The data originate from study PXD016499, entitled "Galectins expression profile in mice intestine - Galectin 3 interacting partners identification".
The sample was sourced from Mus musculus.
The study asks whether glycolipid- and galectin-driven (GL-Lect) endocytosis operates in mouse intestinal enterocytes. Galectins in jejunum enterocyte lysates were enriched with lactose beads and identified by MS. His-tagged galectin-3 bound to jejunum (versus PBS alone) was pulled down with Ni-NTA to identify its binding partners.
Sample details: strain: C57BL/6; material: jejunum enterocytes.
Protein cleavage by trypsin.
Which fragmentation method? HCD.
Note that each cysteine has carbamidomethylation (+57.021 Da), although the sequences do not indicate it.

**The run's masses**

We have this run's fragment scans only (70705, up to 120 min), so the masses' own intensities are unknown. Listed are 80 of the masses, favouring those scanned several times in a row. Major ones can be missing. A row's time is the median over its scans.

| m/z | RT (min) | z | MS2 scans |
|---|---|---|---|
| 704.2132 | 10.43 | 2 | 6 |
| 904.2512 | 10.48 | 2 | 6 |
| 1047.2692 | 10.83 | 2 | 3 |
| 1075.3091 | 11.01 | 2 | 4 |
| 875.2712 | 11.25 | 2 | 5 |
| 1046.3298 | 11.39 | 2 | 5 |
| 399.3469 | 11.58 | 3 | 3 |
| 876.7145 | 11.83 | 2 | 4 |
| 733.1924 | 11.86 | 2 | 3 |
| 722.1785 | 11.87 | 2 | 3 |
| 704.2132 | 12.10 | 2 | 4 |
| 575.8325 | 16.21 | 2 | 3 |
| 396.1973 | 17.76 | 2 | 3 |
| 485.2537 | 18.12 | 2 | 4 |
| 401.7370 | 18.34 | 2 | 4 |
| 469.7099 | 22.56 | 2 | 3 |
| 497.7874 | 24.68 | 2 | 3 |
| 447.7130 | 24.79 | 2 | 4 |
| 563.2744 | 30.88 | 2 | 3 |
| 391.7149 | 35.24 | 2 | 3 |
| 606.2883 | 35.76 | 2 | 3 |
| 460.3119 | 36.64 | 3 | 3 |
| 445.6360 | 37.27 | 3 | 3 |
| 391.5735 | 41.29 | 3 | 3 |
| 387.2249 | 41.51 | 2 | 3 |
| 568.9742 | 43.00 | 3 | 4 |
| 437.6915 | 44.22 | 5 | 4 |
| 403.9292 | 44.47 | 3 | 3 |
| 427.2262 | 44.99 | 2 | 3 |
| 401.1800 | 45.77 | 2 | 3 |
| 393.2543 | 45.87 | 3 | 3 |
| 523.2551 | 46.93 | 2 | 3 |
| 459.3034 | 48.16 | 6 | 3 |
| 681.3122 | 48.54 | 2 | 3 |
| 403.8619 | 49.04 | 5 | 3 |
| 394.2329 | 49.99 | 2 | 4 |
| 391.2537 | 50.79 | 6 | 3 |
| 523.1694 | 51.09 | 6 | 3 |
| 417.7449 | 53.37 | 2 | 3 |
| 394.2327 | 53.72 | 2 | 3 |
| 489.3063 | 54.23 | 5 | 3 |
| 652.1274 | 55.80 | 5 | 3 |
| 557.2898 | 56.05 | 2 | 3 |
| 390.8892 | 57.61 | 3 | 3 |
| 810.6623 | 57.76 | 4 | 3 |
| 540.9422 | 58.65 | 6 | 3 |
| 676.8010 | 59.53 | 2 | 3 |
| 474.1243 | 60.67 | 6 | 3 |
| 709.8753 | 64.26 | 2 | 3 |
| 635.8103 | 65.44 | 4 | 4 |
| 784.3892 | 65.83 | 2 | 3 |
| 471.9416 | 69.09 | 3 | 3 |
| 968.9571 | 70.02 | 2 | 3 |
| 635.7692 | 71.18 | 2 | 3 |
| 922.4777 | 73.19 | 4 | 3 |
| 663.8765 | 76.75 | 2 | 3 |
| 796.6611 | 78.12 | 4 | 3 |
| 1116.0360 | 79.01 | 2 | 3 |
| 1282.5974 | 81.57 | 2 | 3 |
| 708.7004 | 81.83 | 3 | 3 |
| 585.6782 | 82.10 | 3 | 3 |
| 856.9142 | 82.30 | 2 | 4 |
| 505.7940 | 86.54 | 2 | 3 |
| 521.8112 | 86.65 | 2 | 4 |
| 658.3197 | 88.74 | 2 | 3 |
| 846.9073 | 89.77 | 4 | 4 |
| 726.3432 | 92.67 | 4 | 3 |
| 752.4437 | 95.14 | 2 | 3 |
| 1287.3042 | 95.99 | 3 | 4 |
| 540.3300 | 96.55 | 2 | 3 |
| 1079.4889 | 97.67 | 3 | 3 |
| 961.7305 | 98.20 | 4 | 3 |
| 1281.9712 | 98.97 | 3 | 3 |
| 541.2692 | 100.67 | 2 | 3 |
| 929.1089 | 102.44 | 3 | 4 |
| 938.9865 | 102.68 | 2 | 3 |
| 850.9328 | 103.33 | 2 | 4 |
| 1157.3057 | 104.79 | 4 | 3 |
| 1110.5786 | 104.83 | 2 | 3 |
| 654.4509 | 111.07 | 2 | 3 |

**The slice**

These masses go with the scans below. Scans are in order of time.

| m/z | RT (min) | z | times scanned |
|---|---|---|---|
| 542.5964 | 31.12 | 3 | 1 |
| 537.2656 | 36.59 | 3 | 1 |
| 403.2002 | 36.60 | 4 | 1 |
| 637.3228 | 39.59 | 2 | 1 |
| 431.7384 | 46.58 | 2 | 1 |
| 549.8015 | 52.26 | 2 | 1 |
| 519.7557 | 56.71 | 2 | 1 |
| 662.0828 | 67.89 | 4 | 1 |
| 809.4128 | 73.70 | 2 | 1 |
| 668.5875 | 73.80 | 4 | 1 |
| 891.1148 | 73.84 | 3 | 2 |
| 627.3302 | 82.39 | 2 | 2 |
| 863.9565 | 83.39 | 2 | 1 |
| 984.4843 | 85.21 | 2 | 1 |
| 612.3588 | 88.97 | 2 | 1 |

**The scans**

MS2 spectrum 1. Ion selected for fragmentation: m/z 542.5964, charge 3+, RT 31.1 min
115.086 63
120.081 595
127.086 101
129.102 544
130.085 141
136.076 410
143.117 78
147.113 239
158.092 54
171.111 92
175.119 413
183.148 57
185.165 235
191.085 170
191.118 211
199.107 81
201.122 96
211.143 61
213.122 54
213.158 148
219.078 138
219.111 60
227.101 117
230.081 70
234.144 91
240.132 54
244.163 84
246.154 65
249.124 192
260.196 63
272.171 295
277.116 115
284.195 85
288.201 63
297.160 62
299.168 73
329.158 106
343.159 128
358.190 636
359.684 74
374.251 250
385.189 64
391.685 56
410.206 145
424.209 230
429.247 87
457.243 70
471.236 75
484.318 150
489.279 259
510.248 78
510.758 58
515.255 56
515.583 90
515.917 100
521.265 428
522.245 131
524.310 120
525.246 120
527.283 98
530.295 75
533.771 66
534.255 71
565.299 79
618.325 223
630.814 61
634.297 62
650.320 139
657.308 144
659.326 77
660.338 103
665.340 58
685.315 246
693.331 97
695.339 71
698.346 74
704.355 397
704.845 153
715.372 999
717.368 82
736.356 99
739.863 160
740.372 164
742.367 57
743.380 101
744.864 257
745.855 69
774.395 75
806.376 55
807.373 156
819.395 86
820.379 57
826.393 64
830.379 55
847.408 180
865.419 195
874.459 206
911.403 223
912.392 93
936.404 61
Fragment ions: 175.119 y1 | 246.154 y2 | 374.251 y3 | 489.279 y4 | 618.325 y5 | 715.372 y6 | 358.190 y6^2+ | 471.236 y8^2+ | 630.814 y10^2+ | 704.355 y11^2+ | 739.863 y12^2+ | 219.078 b2 | 522.245 b4 | 685.315 b5 | 343.159 b5^2+ | 391.685 b6^2+ | 911.403 b7 | 158.092 y1-NH3 | 698.346 y6-NH3 | 826.393 y7-H2O | 695.339 y11-H2O^2+ | 847.408 b7-CH4SO | 191.085 a2 | 521.265 precursor-CH4SO^3+ | 120.081 imm. F | 136.076 imm. Y
Peptide matches:
- M[Oxidation]AFRYPEPEDKAR | confident

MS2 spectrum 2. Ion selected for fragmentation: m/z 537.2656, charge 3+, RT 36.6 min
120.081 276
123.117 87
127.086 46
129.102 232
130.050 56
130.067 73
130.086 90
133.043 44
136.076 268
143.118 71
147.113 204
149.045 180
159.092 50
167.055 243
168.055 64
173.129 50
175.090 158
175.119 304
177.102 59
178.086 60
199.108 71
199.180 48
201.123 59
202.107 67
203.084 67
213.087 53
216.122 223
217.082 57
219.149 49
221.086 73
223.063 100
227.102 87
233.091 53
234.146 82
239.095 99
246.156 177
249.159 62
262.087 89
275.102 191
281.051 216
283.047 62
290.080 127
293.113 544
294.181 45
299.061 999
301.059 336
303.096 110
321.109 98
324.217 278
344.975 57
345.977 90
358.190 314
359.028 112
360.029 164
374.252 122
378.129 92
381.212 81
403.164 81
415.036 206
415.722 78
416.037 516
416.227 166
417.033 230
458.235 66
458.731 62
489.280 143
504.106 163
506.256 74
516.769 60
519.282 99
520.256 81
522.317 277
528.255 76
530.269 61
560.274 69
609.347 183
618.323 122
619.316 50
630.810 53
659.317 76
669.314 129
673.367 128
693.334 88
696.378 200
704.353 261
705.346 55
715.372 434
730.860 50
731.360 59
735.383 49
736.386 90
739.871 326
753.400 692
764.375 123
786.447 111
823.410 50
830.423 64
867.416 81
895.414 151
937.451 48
Relative to scan 1, the neutral mass is about 15.99 Da lighter. Recurring here: scan 1's y3, y4, y5, y6, y6^2+, y10^2+, y11^2+ and y12^2+. Shifted by that mass: that scan's b2 to 203.084, b4 to 506.256, b5 to 669.314, b7 to 895.414.
Fragment ions: 175.119 y1 | 246.156 y2 | 374.252 y3 | 489.280 y4 | 618.323 y5 | 715.372 y6 | 358.190 y6^2+ | 630.810 y10^2+ | 704.353 y11^2+ | 739.871 y12^2+ | 203.084 b2 | 506.256 b4 | 669.314 b5 | 895.414 b7 | 730.860 y12-H2O^2+ | 731.360 y12-NH3^2+ | 175.090 a2 | 867.416 a7 | 120.081 imm. F | 136.076 imm. Y
Peptide matches:
- MAFRYPEPEDKAR | confident

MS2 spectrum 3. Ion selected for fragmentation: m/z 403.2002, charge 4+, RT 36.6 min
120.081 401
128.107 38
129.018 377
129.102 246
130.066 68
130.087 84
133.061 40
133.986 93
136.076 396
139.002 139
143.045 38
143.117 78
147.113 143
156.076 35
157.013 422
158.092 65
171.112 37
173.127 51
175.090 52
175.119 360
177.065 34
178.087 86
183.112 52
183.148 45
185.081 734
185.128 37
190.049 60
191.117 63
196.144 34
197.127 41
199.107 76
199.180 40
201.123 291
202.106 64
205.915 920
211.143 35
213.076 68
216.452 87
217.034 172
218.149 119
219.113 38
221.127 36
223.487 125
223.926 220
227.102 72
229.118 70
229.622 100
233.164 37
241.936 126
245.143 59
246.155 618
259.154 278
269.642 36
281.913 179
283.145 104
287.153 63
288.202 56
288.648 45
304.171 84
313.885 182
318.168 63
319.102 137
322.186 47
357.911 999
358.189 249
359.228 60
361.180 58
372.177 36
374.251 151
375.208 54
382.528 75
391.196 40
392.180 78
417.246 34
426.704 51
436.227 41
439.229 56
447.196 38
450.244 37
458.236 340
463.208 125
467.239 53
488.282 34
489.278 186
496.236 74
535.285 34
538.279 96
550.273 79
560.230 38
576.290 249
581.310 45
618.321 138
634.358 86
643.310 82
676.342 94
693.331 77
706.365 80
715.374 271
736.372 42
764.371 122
The same neutral mass as scan 2, in a different charge state and at about the same time. Recurring here: that scan's y1, y2, y3, y4, y5, y6 and y6^2+.
Fragment ions: 175.119 y1 | 246.155 y2 | 374.251 y3 | 489.278 y4 | 245.143 y4^2+ | 618.321 y5 | 715.374 y6 | 358.189 y6^2+ | 158.092 y1-NH3 | 175.090 a2 | 467.239 internal-FRY | 538.279 internal-AFRY | 120.081 imm. F | 136.076 imm. Y
Peptide matches:
- MAFRYPEPEDKAR | confident

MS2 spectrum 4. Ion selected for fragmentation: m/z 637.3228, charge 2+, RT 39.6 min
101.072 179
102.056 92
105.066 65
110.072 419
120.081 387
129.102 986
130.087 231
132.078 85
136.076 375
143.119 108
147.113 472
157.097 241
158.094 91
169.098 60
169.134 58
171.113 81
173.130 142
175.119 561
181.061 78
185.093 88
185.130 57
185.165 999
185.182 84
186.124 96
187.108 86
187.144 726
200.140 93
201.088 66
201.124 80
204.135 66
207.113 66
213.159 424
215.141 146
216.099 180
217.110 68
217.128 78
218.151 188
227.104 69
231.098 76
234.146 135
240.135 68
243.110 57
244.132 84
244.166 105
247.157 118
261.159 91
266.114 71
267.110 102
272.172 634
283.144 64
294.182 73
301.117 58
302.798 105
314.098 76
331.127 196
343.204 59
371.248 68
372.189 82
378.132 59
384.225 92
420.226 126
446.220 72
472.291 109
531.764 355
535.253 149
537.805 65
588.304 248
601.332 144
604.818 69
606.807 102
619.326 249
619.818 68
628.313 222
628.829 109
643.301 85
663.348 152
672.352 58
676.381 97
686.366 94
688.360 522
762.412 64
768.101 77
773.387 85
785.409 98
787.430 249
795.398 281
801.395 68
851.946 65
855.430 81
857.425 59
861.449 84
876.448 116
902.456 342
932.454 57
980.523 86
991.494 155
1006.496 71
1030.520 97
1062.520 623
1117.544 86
Fragment ions: 175.119 y1 | 272.172 y2 | 472.291 y4 | 601.332 y5 | 688.360 y6 | 787.430 y7 | 902.456 y8 | 1030.520 y9 | 1117.544 y10 | 157.097 b2 | 244.132 b3 | 372.189 b4 | 158.094 y1-NH3 | 129.102 a2 | 628.313 precursor-H2O^2+ | 331.127 internal-SQD | 101.072 imm. Q | 102.056 imm. E
Peptide matches:
- GVSQDVSETVPR | confident

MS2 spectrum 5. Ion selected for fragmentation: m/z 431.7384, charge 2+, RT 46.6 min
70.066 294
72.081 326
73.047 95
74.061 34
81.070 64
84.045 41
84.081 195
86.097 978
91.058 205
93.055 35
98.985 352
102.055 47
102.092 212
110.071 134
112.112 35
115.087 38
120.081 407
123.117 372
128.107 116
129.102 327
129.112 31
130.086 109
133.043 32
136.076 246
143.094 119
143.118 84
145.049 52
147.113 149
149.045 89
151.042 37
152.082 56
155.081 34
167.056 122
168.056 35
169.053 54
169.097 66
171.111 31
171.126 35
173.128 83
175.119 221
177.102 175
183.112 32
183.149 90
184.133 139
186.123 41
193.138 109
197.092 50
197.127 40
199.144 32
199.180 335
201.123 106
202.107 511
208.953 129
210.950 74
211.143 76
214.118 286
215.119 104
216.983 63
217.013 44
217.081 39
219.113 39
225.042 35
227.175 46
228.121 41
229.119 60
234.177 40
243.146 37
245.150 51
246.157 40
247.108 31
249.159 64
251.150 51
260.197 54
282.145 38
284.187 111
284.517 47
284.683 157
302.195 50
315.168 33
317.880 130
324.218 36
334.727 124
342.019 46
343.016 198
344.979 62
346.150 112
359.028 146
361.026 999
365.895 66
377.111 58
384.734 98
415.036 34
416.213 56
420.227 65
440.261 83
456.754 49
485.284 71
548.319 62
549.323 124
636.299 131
Fragment ions: 147.113 y1 | 260.197 y2 | 420.227 y3 | 636.299 y5 | 227.175 b2 | 129.102 y1-H2O | 130.086 y1-NH3 | 199.180 a2 | 74.061 imm. T | 84.081 imm. K-NH3 | 86.097 imm. L/I | 133.043 imm. C(cam)
Peptide matches:
- LLTDCLK | probable

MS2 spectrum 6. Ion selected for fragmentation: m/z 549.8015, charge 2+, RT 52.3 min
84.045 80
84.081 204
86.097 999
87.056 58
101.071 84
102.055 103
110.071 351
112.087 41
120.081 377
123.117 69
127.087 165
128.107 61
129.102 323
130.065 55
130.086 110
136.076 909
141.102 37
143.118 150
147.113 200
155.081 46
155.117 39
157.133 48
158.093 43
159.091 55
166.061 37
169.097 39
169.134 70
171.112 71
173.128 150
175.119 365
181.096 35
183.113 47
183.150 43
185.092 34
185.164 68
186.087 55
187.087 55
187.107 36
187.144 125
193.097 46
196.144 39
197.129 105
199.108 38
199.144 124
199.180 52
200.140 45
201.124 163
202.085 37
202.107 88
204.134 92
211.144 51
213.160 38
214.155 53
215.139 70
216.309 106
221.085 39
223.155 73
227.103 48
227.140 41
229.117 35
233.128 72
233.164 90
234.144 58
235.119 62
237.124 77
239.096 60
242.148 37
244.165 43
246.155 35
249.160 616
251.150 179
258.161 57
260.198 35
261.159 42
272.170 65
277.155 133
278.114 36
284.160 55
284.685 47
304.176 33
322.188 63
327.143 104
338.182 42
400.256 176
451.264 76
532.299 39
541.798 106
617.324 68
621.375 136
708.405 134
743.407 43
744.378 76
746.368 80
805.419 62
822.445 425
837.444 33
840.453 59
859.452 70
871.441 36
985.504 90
Fragment ions: 175.119 y1 | 338.182 y2 | 451.264 y3 | 621.375 y5 | 708.405 y6 | 822.445 y7 | 985.504 y8 | 277.155 b2 | 158.093 y1-NH3 | 805.419 y7-NH3 | 743.407 b7-H2O | 249.160 a2 | 86.097 imm. L/I | 87.056 imm. N | 112.087 imm. R-NH3 | 136.076 imm. Y
Peptide matches:
- LYNSGLLYR | confident

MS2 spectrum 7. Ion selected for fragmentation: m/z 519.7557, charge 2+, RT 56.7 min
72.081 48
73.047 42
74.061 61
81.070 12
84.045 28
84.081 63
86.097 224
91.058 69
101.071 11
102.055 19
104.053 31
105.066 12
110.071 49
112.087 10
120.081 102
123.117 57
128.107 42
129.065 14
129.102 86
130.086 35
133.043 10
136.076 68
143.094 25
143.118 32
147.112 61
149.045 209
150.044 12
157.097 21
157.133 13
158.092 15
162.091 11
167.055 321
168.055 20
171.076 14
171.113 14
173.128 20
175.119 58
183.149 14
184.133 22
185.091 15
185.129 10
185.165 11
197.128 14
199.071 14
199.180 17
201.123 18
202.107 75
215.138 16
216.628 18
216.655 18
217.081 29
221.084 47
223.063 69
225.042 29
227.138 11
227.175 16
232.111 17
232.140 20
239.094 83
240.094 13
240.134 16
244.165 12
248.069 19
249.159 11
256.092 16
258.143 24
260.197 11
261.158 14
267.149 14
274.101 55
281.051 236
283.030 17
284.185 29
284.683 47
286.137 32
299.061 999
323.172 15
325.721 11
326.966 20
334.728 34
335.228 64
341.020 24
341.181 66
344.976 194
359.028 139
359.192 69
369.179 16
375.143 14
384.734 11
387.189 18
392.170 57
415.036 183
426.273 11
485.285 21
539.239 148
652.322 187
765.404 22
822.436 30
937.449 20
Fragment ions: 175.119 y1 | 232.140 y2 | 392.170 y3 | 539.239 y4 | 652.322 y5 | 765.404 y6 | 822.436 y7 | 937.449 y8 | 217.081 b2 | 274.101 b3 | 387.189 b4 | 158.092 y1-NH3 | 375.143 y3-NH3 | 199.071 b2-H2O | 256.092 b3-H2O | 369.179 b4-H2O | 74.061 a1 | 359.192 a4 | 286.137 internal-N[Deamidated]GI | 86.097 imm. L/I | 112.087 imm. R-NH3 | 120.081 imm. F | 133.043 imm. C(cam)
Peptide matches:
- TN[Deamidated]GILFCGR | confident

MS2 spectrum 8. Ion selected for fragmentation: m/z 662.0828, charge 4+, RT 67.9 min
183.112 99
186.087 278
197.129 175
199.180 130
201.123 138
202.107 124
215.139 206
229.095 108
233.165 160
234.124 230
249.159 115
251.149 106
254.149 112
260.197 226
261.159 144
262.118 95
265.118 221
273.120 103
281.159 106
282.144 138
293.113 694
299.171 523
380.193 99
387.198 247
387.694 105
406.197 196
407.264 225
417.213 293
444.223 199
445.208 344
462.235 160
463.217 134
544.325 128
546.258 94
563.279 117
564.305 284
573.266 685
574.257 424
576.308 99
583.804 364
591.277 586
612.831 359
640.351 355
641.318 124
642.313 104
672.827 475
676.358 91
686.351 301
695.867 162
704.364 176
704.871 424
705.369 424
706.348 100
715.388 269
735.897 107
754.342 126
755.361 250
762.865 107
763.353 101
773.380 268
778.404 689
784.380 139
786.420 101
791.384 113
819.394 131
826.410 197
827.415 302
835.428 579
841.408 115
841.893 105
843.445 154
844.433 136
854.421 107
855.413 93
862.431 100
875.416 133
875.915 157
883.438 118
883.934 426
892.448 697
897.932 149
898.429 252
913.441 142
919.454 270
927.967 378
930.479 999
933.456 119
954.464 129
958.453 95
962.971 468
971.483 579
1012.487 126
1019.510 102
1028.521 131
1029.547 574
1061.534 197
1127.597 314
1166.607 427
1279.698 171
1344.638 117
Fragment ions: 260.197 y2 | 407.264 y3 | 544.325 y4 | 715.388 y6 | 843.445 y7 | 930.479 y8 | 1029.547 y9 | 1166.607 y10 | 583.804 y10^2+ | 1279.698 y11 | 640.351 y11^2+ | 704.871 y12^2+ | 778.404 y13^2+ | 835.428 y14^2+ | 892.448 y15^2+ | 927.967 y16^2+ | 971.483 y17^2+ | 186.087 b2 | 299.171 b3 | 462.235 b4 | 591.277 b5 | 704.364 b6 | 862.431 b8 | 695.867 y12-H2O^2+ | 883.438 y15-H2O^2+ | 883.934 y15-NH3^2+ | 919.454 y16-NH3^2+ | 962.971 y17-NH3^2+ | 1019.510 y18-NH3^2+ | 281.159 b3-H2O | 282.144 b3-NH3 | 444.223 b4-H2O | 445.208 b4-NH3 | 573.266 b5-H2O | 574.257 b5-NH3 | 686.351 b6-H2O | 773.380 b7-H2O | 563.279 a5 | 183.112 internal-LS-H2O | 201.123 internal-LS | 229.095 internal-NN | 233.165 internal-FI-CO | 234.124 internal-NF-CO | 251.149 internal-LH | 261.159 internal-FI | 262.118 internal-NF | 265.118 internal-YE-CO | 273.120 internal-SAN | 293.113 internal-YE | 380.193 internal-ELH | 406.197 internal-LYE | 463.217 internal-GLYE | 705.369 y12^2+ 13C
Peptide matches:
- QGLYELSANNFELHVSQGNHFIK | confident

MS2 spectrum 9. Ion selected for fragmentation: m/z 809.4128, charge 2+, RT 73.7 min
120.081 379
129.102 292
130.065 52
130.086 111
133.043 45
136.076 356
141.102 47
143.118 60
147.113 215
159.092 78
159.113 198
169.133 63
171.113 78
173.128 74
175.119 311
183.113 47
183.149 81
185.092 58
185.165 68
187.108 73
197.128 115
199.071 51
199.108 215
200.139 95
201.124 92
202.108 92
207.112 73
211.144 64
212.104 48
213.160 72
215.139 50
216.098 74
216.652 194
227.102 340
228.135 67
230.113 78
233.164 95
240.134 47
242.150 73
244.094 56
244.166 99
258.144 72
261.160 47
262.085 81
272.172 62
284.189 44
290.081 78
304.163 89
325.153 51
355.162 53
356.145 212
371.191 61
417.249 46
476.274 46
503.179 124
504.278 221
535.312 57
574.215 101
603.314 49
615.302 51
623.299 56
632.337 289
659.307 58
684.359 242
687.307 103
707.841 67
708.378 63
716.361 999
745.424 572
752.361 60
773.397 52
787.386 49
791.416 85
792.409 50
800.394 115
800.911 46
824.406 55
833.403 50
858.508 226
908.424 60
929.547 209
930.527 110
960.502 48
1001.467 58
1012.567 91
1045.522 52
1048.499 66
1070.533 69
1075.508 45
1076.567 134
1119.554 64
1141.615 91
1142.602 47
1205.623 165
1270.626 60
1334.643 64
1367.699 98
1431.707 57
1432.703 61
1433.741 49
Fragment ions: 175.119 y1 | 304.163 y2 | 417.249 y3 | 504.278 y4 | 632.337 y5 | 745.424 y6 | 858.508 y7 | 929.547 y8 | 1076.567 y9 | 1205.623 y10 | 603.314 y10^2+ | 1431.707 y12 | 716.361 y12^2+ | 187.108 b2 | 615.302 y5-NH3 | 684.359 y12-CH4SO^2+ | 707.841 y12-NH3^2+ | 159.113 a2 | 356.145 internal-PEE | 503.179 internal-PEEM[Oxidation] | 574.215 internal-PEEM[Oxidation]A | 687.307 internal-PEEM[Oxidation]AL | 1432.703 y12 13C
Peptide matches:
- SVPEEM[Oxidation]ALLQSLER | confident

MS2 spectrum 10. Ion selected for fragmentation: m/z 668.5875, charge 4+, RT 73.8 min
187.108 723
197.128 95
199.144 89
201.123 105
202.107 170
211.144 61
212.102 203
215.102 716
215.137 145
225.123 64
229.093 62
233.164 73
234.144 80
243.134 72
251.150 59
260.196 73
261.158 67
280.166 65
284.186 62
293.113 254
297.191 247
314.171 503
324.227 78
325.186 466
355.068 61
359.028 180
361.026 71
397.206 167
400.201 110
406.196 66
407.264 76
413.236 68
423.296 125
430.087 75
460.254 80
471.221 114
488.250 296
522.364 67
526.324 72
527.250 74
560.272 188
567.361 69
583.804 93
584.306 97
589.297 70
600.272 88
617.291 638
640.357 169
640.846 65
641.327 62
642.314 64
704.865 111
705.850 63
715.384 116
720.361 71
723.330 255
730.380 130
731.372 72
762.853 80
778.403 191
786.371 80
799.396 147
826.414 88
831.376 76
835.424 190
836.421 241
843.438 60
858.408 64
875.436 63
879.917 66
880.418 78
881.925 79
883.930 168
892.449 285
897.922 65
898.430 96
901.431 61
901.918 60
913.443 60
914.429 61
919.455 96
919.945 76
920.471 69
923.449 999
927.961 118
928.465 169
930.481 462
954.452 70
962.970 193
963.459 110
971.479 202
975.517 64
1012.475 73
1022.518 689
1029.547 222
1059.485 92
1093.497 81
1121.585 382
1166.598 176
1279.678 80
Relative to scan 8, this peptide measures about 26.02 Da heavier. Shared peaks include scan 8's y11, y11^2+, y12^2+, y13^2+, y14^2+, y15^2+, y16^2+ and y17^2+. Shifted by that mass: scan 8's b2 to 212.102, b3 to 325.186, b4 to 488.250, b5 to 617.291, b6 to 730.380.
Fragment ions: 260.196 y2 | 407.264 y3 | 715.384 y6 | 843.438 y7 | 930.481 y8 | 1029.547 y9 | 1166.598 y10 | 583.804 y10^2+ | 1279.678 y11 | 640.357 y11^2+ | 704.865 y12^2+ | 778.403 y13^2+ | 835.424 y14^2+ | 892.449 y15^2+ | 927.961 y16^2+ | 971.479 y17^2+ | 212.102 b2 | 325.186 b3 | 488.250 b4 | 617.291 b5 | 730.380 b6 | 826.414 y7-NH3 | 913.443 y8-NH3 | 883.930 y15-NH3^2+ | 919.455 y16-NH3^2+ | 962.970 y17-NH3^2+ | 471.221 b4-NH3 | 600.272 b5-NH3 | 799.396 b7-H2O | 297.191 a3 | 460.254 a4 | 589.297 a5 | 406.196 internal-LYE | 584.306 y10^2+ 13C | 928.465 y16^2+ 13C
Peptide matches:
- [Delta:H(2)C(2)]-QGLYELSANNFELHVSQGNHFIK | probable

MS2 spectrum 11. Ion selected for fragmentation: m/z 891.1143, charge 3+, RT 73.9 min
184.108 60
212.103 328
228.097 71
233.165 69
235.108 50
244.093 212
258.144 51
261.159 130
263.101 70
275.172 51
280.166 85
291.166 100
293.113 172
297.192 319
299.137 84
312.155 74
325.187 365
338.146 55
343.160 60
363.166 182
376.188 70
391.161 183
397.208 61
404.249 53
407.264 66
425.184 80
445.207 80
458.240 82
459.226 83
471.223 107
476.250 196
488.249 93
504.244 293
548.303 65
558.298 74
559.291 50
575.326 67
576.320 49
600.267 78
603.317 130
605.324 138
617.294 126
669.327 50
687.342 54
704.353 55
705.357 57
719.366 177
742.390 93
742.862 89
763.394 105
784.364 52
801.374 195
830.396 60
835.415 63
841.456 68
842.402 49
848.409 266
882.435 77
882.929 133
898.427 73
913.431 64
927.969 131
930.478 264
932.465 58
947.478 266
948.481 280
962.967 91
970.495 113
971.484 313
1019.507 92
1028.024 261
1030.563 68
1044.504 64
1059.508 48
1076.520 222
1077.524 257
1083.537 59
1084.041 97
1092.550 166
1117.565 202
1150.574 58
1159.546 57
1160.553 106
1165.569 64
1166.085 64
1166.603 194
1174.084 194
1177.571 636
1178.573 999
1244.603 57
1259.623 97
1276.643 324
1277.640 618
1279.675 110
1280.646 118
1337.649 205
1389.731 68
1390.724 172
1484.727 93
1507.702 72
Same neutral mass as scan 10, at another charge and at about the same time. Recurring here: scan 10's b5, y3, y8, y10, y11, y14^2+, y16^2+ and y17^2+.
Fragment ions: 407.264 y3 | 930.478 y8 | 1166.603 y10 | 1279.675 y11 | 835.415 y14^2+ | 927.969 y16^2+ | 971.484 y17^2+ | 1028.024 y18^2+ | 1092.550 y19^2+ | 1174.084 y20^2+ | 212.103 b2 | 325.187 b3 | 488.249 b4 | 617.294 b5 | 1390.724 y12-H2O | 962.967 y17-NH3^2+ | 1019.507 y18-NH3^2+ | 1083.537 y19-H2O^2+ | 1084.041 y19-NH3^2+ | 1165.569 y20-NH3^2+ | 471.223 b4-NH3 | 600.267 b5-NH3 | 184.108 a2 | 297.192 a3 | 391.161 internal-NFE | 504.244 internal-NFEL
Peptide matches:
- [Delta:H(2)C(2)]-QGLYELSANNFELHVSQGNHFIK | probable

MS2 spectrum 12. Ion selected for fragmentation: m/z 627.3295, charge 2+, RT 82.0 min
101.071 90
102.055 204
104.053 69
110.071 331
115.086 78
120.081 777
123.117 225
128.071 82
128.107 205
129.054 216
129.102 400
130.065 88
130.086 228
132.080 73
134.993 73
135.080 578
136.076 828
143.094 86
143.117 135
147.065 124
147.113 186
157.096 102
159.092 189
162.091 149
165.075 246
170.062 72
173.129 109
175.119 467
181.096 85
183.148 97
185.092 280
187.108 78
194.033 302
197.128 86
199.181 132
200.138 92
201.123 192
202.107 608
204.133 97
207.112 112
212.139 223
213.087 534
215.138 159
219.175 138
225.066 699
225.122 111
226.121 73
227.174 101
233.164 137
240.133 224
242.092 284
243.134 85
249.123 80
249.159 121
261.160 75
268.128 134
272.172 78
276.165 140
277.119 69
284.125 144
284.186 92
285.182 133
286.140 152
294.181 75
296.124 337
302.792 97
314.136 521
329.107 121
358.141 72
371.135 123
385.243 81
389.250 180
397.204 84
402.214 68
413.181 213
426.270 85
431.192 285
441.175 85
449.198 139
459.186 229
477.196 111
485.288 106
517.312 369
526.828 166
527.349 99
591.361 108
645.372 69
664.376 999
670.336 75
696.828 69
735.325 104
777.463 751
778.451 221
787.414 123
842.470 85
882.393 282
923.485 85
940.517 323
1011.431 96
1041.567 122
Fragment ions: 175.119 y1 | 276.165 y2 | 389.250 y3 | 517.312 y4 | 664.376 y5 | 777.463 y6 | 940.517 y7 | 1041.567 y8 | 213.087 b2 | 314.136 b3 | 477.196 b4 | 923.485 y7-NH3 | 296.124 b3-H2O | 459.186 b4-H2O | 128.071 a1 | 185.092 a2 | 286.140 a3 | 101.071 imm. Q | 102.055 imm. E | 120.081 imm. F | 136.076 imm. Y
Peptide matches:
- [Delta:H(2)C(2)]-EGTYLFQLTR | probable

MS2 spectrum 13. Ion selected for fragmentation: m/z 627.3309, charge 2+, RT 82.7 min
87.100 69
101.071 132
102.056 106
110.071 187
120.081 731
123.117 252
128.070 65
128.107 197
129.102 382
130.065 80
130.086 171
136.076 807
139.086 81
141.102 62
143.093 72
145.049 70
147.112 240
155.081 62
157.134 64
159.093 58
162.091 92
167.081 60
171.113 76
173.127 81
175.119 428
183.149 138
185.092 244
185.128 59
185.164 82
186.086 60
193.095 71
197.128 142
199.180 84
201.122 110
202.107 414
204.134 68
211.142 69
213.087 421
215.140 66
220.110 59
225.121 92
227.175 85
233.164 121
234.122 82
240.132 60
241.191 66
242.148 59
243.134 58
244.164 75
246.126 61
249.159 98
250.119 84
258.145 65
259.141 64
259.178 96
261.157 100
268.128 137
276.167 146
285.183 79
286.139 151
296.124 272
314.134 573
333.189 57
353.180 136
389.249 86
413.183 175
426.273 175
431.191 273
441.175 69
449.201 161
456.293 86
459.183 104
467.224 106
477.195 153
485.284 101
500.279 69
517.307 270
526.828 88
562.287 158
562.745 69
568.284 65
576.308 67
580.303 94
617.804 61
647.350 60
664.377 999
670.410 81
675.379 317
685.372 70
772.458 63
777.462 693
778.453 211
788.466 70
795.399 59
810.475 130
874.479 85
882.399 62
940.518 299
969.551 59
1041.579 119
Same precursor as scan 12. Recurring here: scan 12's y1, y2, y3, y4, y5, y6, y7 and y8.
Fragment ions: 175.119 y1 | 276.167 y2 | 389.249 y3 | 517.307 y4 | 664.377 y5 | 777.462 y6 | 940.518 y7 | 1041.579 y8 | 213.087 b2 | 314.134 b3 | 477.195 b4 | 259.141 y2-NH3 | 500.279 y4-NH3 | 647.350 y5-NH3 | 296.124 b3-H2O | 459.183 b4-H2O | 128.070 a1 | 185.092 a2 | 286.139 a3 | 449.201 a4 | 197.128 internal-LT-H2O | 215.140 internal-LT | 233.164 internal-LF-CO | 242.148 internal-QL | 261.157 internal-LF | 101.071 imm. Q | 102.056 imm. E | 120.081 imm. F | 136.076 imm. Y
Peptide matches:
- [Delta:H(2)C(2)]-EGTYLFQLTR | probable

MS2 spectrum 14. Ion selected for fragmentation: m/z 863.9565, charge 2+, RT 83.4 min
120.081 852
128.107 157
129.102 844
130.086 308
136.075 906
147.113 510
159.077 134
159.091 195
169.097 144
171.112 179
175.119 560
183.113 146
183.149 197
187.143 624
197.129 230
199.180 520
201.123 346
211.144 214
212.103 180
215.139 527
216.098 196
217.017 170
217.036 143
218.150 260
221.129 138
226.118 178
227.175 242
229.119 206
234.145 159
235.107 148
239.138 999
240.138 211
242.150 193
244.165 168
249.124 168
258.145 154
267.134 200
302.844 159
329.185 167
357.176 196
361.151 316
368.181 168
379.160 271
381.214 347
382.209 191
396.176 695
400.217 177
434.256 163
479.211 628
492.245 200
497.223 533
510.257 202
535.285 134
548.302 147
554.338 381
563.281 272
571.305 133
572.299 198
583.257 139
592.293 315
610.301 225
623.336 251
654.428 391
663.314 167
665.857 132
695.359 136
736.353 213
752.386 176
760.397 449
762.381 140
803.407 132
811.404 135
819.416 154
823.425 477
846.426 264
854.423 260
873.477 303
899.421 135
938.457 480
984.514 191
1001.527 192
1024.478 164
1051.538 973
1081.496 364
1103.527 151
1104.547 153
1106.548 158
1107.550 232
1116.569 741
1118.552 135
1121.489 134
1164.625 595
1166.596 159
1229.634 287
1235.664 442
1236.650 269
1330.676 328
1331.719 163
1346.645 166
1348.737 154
Fragment ions: 147.113 y1 | 234.145 y2 | 434.256 y4 | 548.302 y5 | 752.386 y7 | 823.425 y8 | 938.457 y9 | 1051.538 y10 | 1164.625 y11 | 1235.664 y12 | 1348.737 y13 | 379.160 b3 | 492.245 b4 | 563.281 b5 | 129.102 y1-H2O | 130.086 y1-NH3 | 1331.719 y13-NH3 | 361.151 b3-H2O | 535.285 a5 | 357.176 internal-LDAG | 400.217 internal-SQLA | 120.081 imm. F | 136.075 imm. Y
Peptide matches:
- YSQLAILDAGFNSISK | confident

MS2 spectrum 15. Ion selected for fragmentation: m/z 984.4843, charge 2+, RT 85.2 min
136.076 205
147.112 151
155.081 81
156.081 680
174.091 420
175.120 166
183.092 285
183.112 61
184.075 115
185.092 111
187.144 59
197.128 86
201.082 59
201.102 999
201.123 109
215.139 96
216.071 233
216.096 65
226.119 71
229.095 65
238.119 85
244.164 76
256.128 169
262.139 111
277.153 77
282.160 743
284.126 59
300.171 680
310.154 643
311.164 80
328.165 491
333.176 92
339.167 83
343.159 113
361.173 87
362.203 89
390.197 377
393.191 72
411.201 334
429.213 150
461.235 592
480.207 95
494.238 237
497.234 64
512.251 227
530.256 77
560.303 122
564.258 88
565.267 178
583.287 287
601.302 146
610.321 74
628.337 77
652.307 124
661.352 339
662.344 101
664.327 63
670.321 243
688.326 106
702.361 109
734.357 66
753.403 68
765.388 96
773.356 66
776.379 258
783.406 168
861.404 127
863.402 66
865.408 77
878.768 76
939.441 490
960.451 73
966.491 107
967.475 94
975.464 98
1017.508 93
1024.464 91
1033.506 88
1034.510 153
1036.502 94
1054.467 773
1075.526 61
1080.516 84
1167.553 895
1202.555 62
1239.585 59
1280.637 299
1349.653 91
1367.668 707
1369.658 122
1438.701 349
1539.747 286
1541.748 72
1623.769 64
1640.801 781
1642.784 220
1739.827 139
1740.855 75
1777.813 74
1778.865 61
Fragment ions: 147.112 y1 | 262.139 y2 | 333.176 y3 | 390.197 y4 | 461.235 y5 | 560.303 y6 | 661.352 y7 | 776.379 y8 | 939.441 y9 | 1054.467 y10 | 1167.553 y11 | 1280.637 y12 | 1367.668 y13 | 1438.701 y14 | 1539.747 y15 | 1640.801 y16 | 229.095 b1 | 328.165 b2 | 429.213 b3 | 530.256 b4 | 601.302 b5 | 688.326 b6 | 1349.653 y13-H2O | 1623.769 y16-NH3 | 310.154 b2-H2O | 411.201 b3-H2O | 512.251 b4-H2O | 583.287 b5-H2O | 670.321 b6-H2O | 783.406 b7-H2O | 201.102 a1 | 300.171 a2 | 183.112 internal-VT-H2O | 201.123 internal-VT | 361.173 internal-TTAS | 136.076 imm. Y
Peptide matches:
- [Acetyl]-WVTTASLLDYDTVAGADK | probable

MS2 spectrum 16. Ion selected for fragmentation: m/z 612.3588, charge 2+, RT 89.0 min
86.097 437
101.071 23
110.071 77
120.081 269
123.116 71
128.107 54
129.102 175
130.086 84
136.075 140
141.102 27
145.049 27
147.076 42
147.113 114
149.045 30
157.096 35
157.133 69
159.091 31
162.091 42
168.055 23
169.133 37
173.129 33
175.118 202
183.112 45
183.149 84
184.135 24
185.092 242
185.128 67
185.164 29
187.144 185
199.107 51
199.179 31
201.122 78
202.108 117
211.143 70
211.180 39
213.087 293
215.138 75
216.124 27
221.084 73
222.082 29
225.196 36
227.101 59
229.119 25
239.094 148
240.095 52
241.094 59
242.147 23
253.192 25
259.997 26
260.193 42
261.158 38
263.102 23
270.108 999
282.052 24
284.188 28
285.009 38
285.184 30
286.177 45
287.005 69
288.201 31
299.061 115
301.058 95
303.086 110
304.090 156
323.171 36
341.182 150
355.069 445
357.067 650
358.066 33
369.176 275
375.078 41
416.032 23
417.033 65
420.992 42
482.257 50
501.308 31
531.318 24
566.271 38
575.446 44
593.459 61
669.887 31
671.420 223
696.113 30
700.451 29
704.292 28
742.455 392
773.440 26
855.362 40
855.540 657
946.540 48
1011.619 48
Fragment ions: 175.118 y1 | 288.201 y2 | 501.308 y4 | 671.420 y6 | 742.455 y7 | 855.540 y8 | 1011.619 y10 | 213.087 b2 | 270.108 b3 | 369.176 b4 | 482.257 b5 | 185.092 a2 | 341.182 a4 | 129.102 internal-GV-CO | 157.096 internal-GV | 157.133 internal-IA-CO | 185.128 internal-IA | 242.147 internal-IAG | 86.097 imm. L/I
Peptide matches:
- [Delta:H(2)C(2)]-DAGVIAGLNVLR | probable

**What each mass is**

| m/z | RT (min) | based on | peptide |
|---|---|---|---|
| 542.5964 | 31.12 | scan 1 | M[Oxidation]AFRYPEPEDKAR |
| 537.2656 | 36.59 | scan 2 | MAFRYPEPEDKAR |
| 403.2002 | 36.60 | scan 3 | MAFRYPEPEDKAR |
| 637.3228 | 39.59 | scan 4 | GVSQDVSETVPR |
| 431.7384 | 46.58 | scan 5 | LLTDCLK |
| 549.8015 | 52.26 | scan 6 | LYNSGLLYR |
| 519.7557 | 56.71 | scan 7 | TN[Deamidated]GILFCGR |
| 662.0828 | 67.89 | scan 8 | QGLYELSANNFELHVSQGNHFIK |
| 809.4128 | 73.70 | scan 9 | SVPEEM[Oxidation]ALLQSLER |
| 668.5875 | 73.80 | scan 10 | [Delta:H(2)C(2)]-QGLYELSANNFELHVSQGNHFIK |
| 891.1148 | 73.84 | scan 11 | [Delta:H(2)C(2)]-QGLYELSANNFELHVSQGNHFIK |
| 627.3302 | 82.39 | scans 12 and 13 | [Delta:H(2)C(2)]-EGTYLFQLTR |
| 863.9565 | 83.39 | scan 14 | YSQLAILDAGFNSISK |
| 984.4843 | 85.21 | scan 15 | [Acetyl]-WVTTASLLDYDTVAGADK |
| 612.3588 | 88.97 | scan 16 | [Delta:H(2)C(2)]-DAGVIAGLNVLR |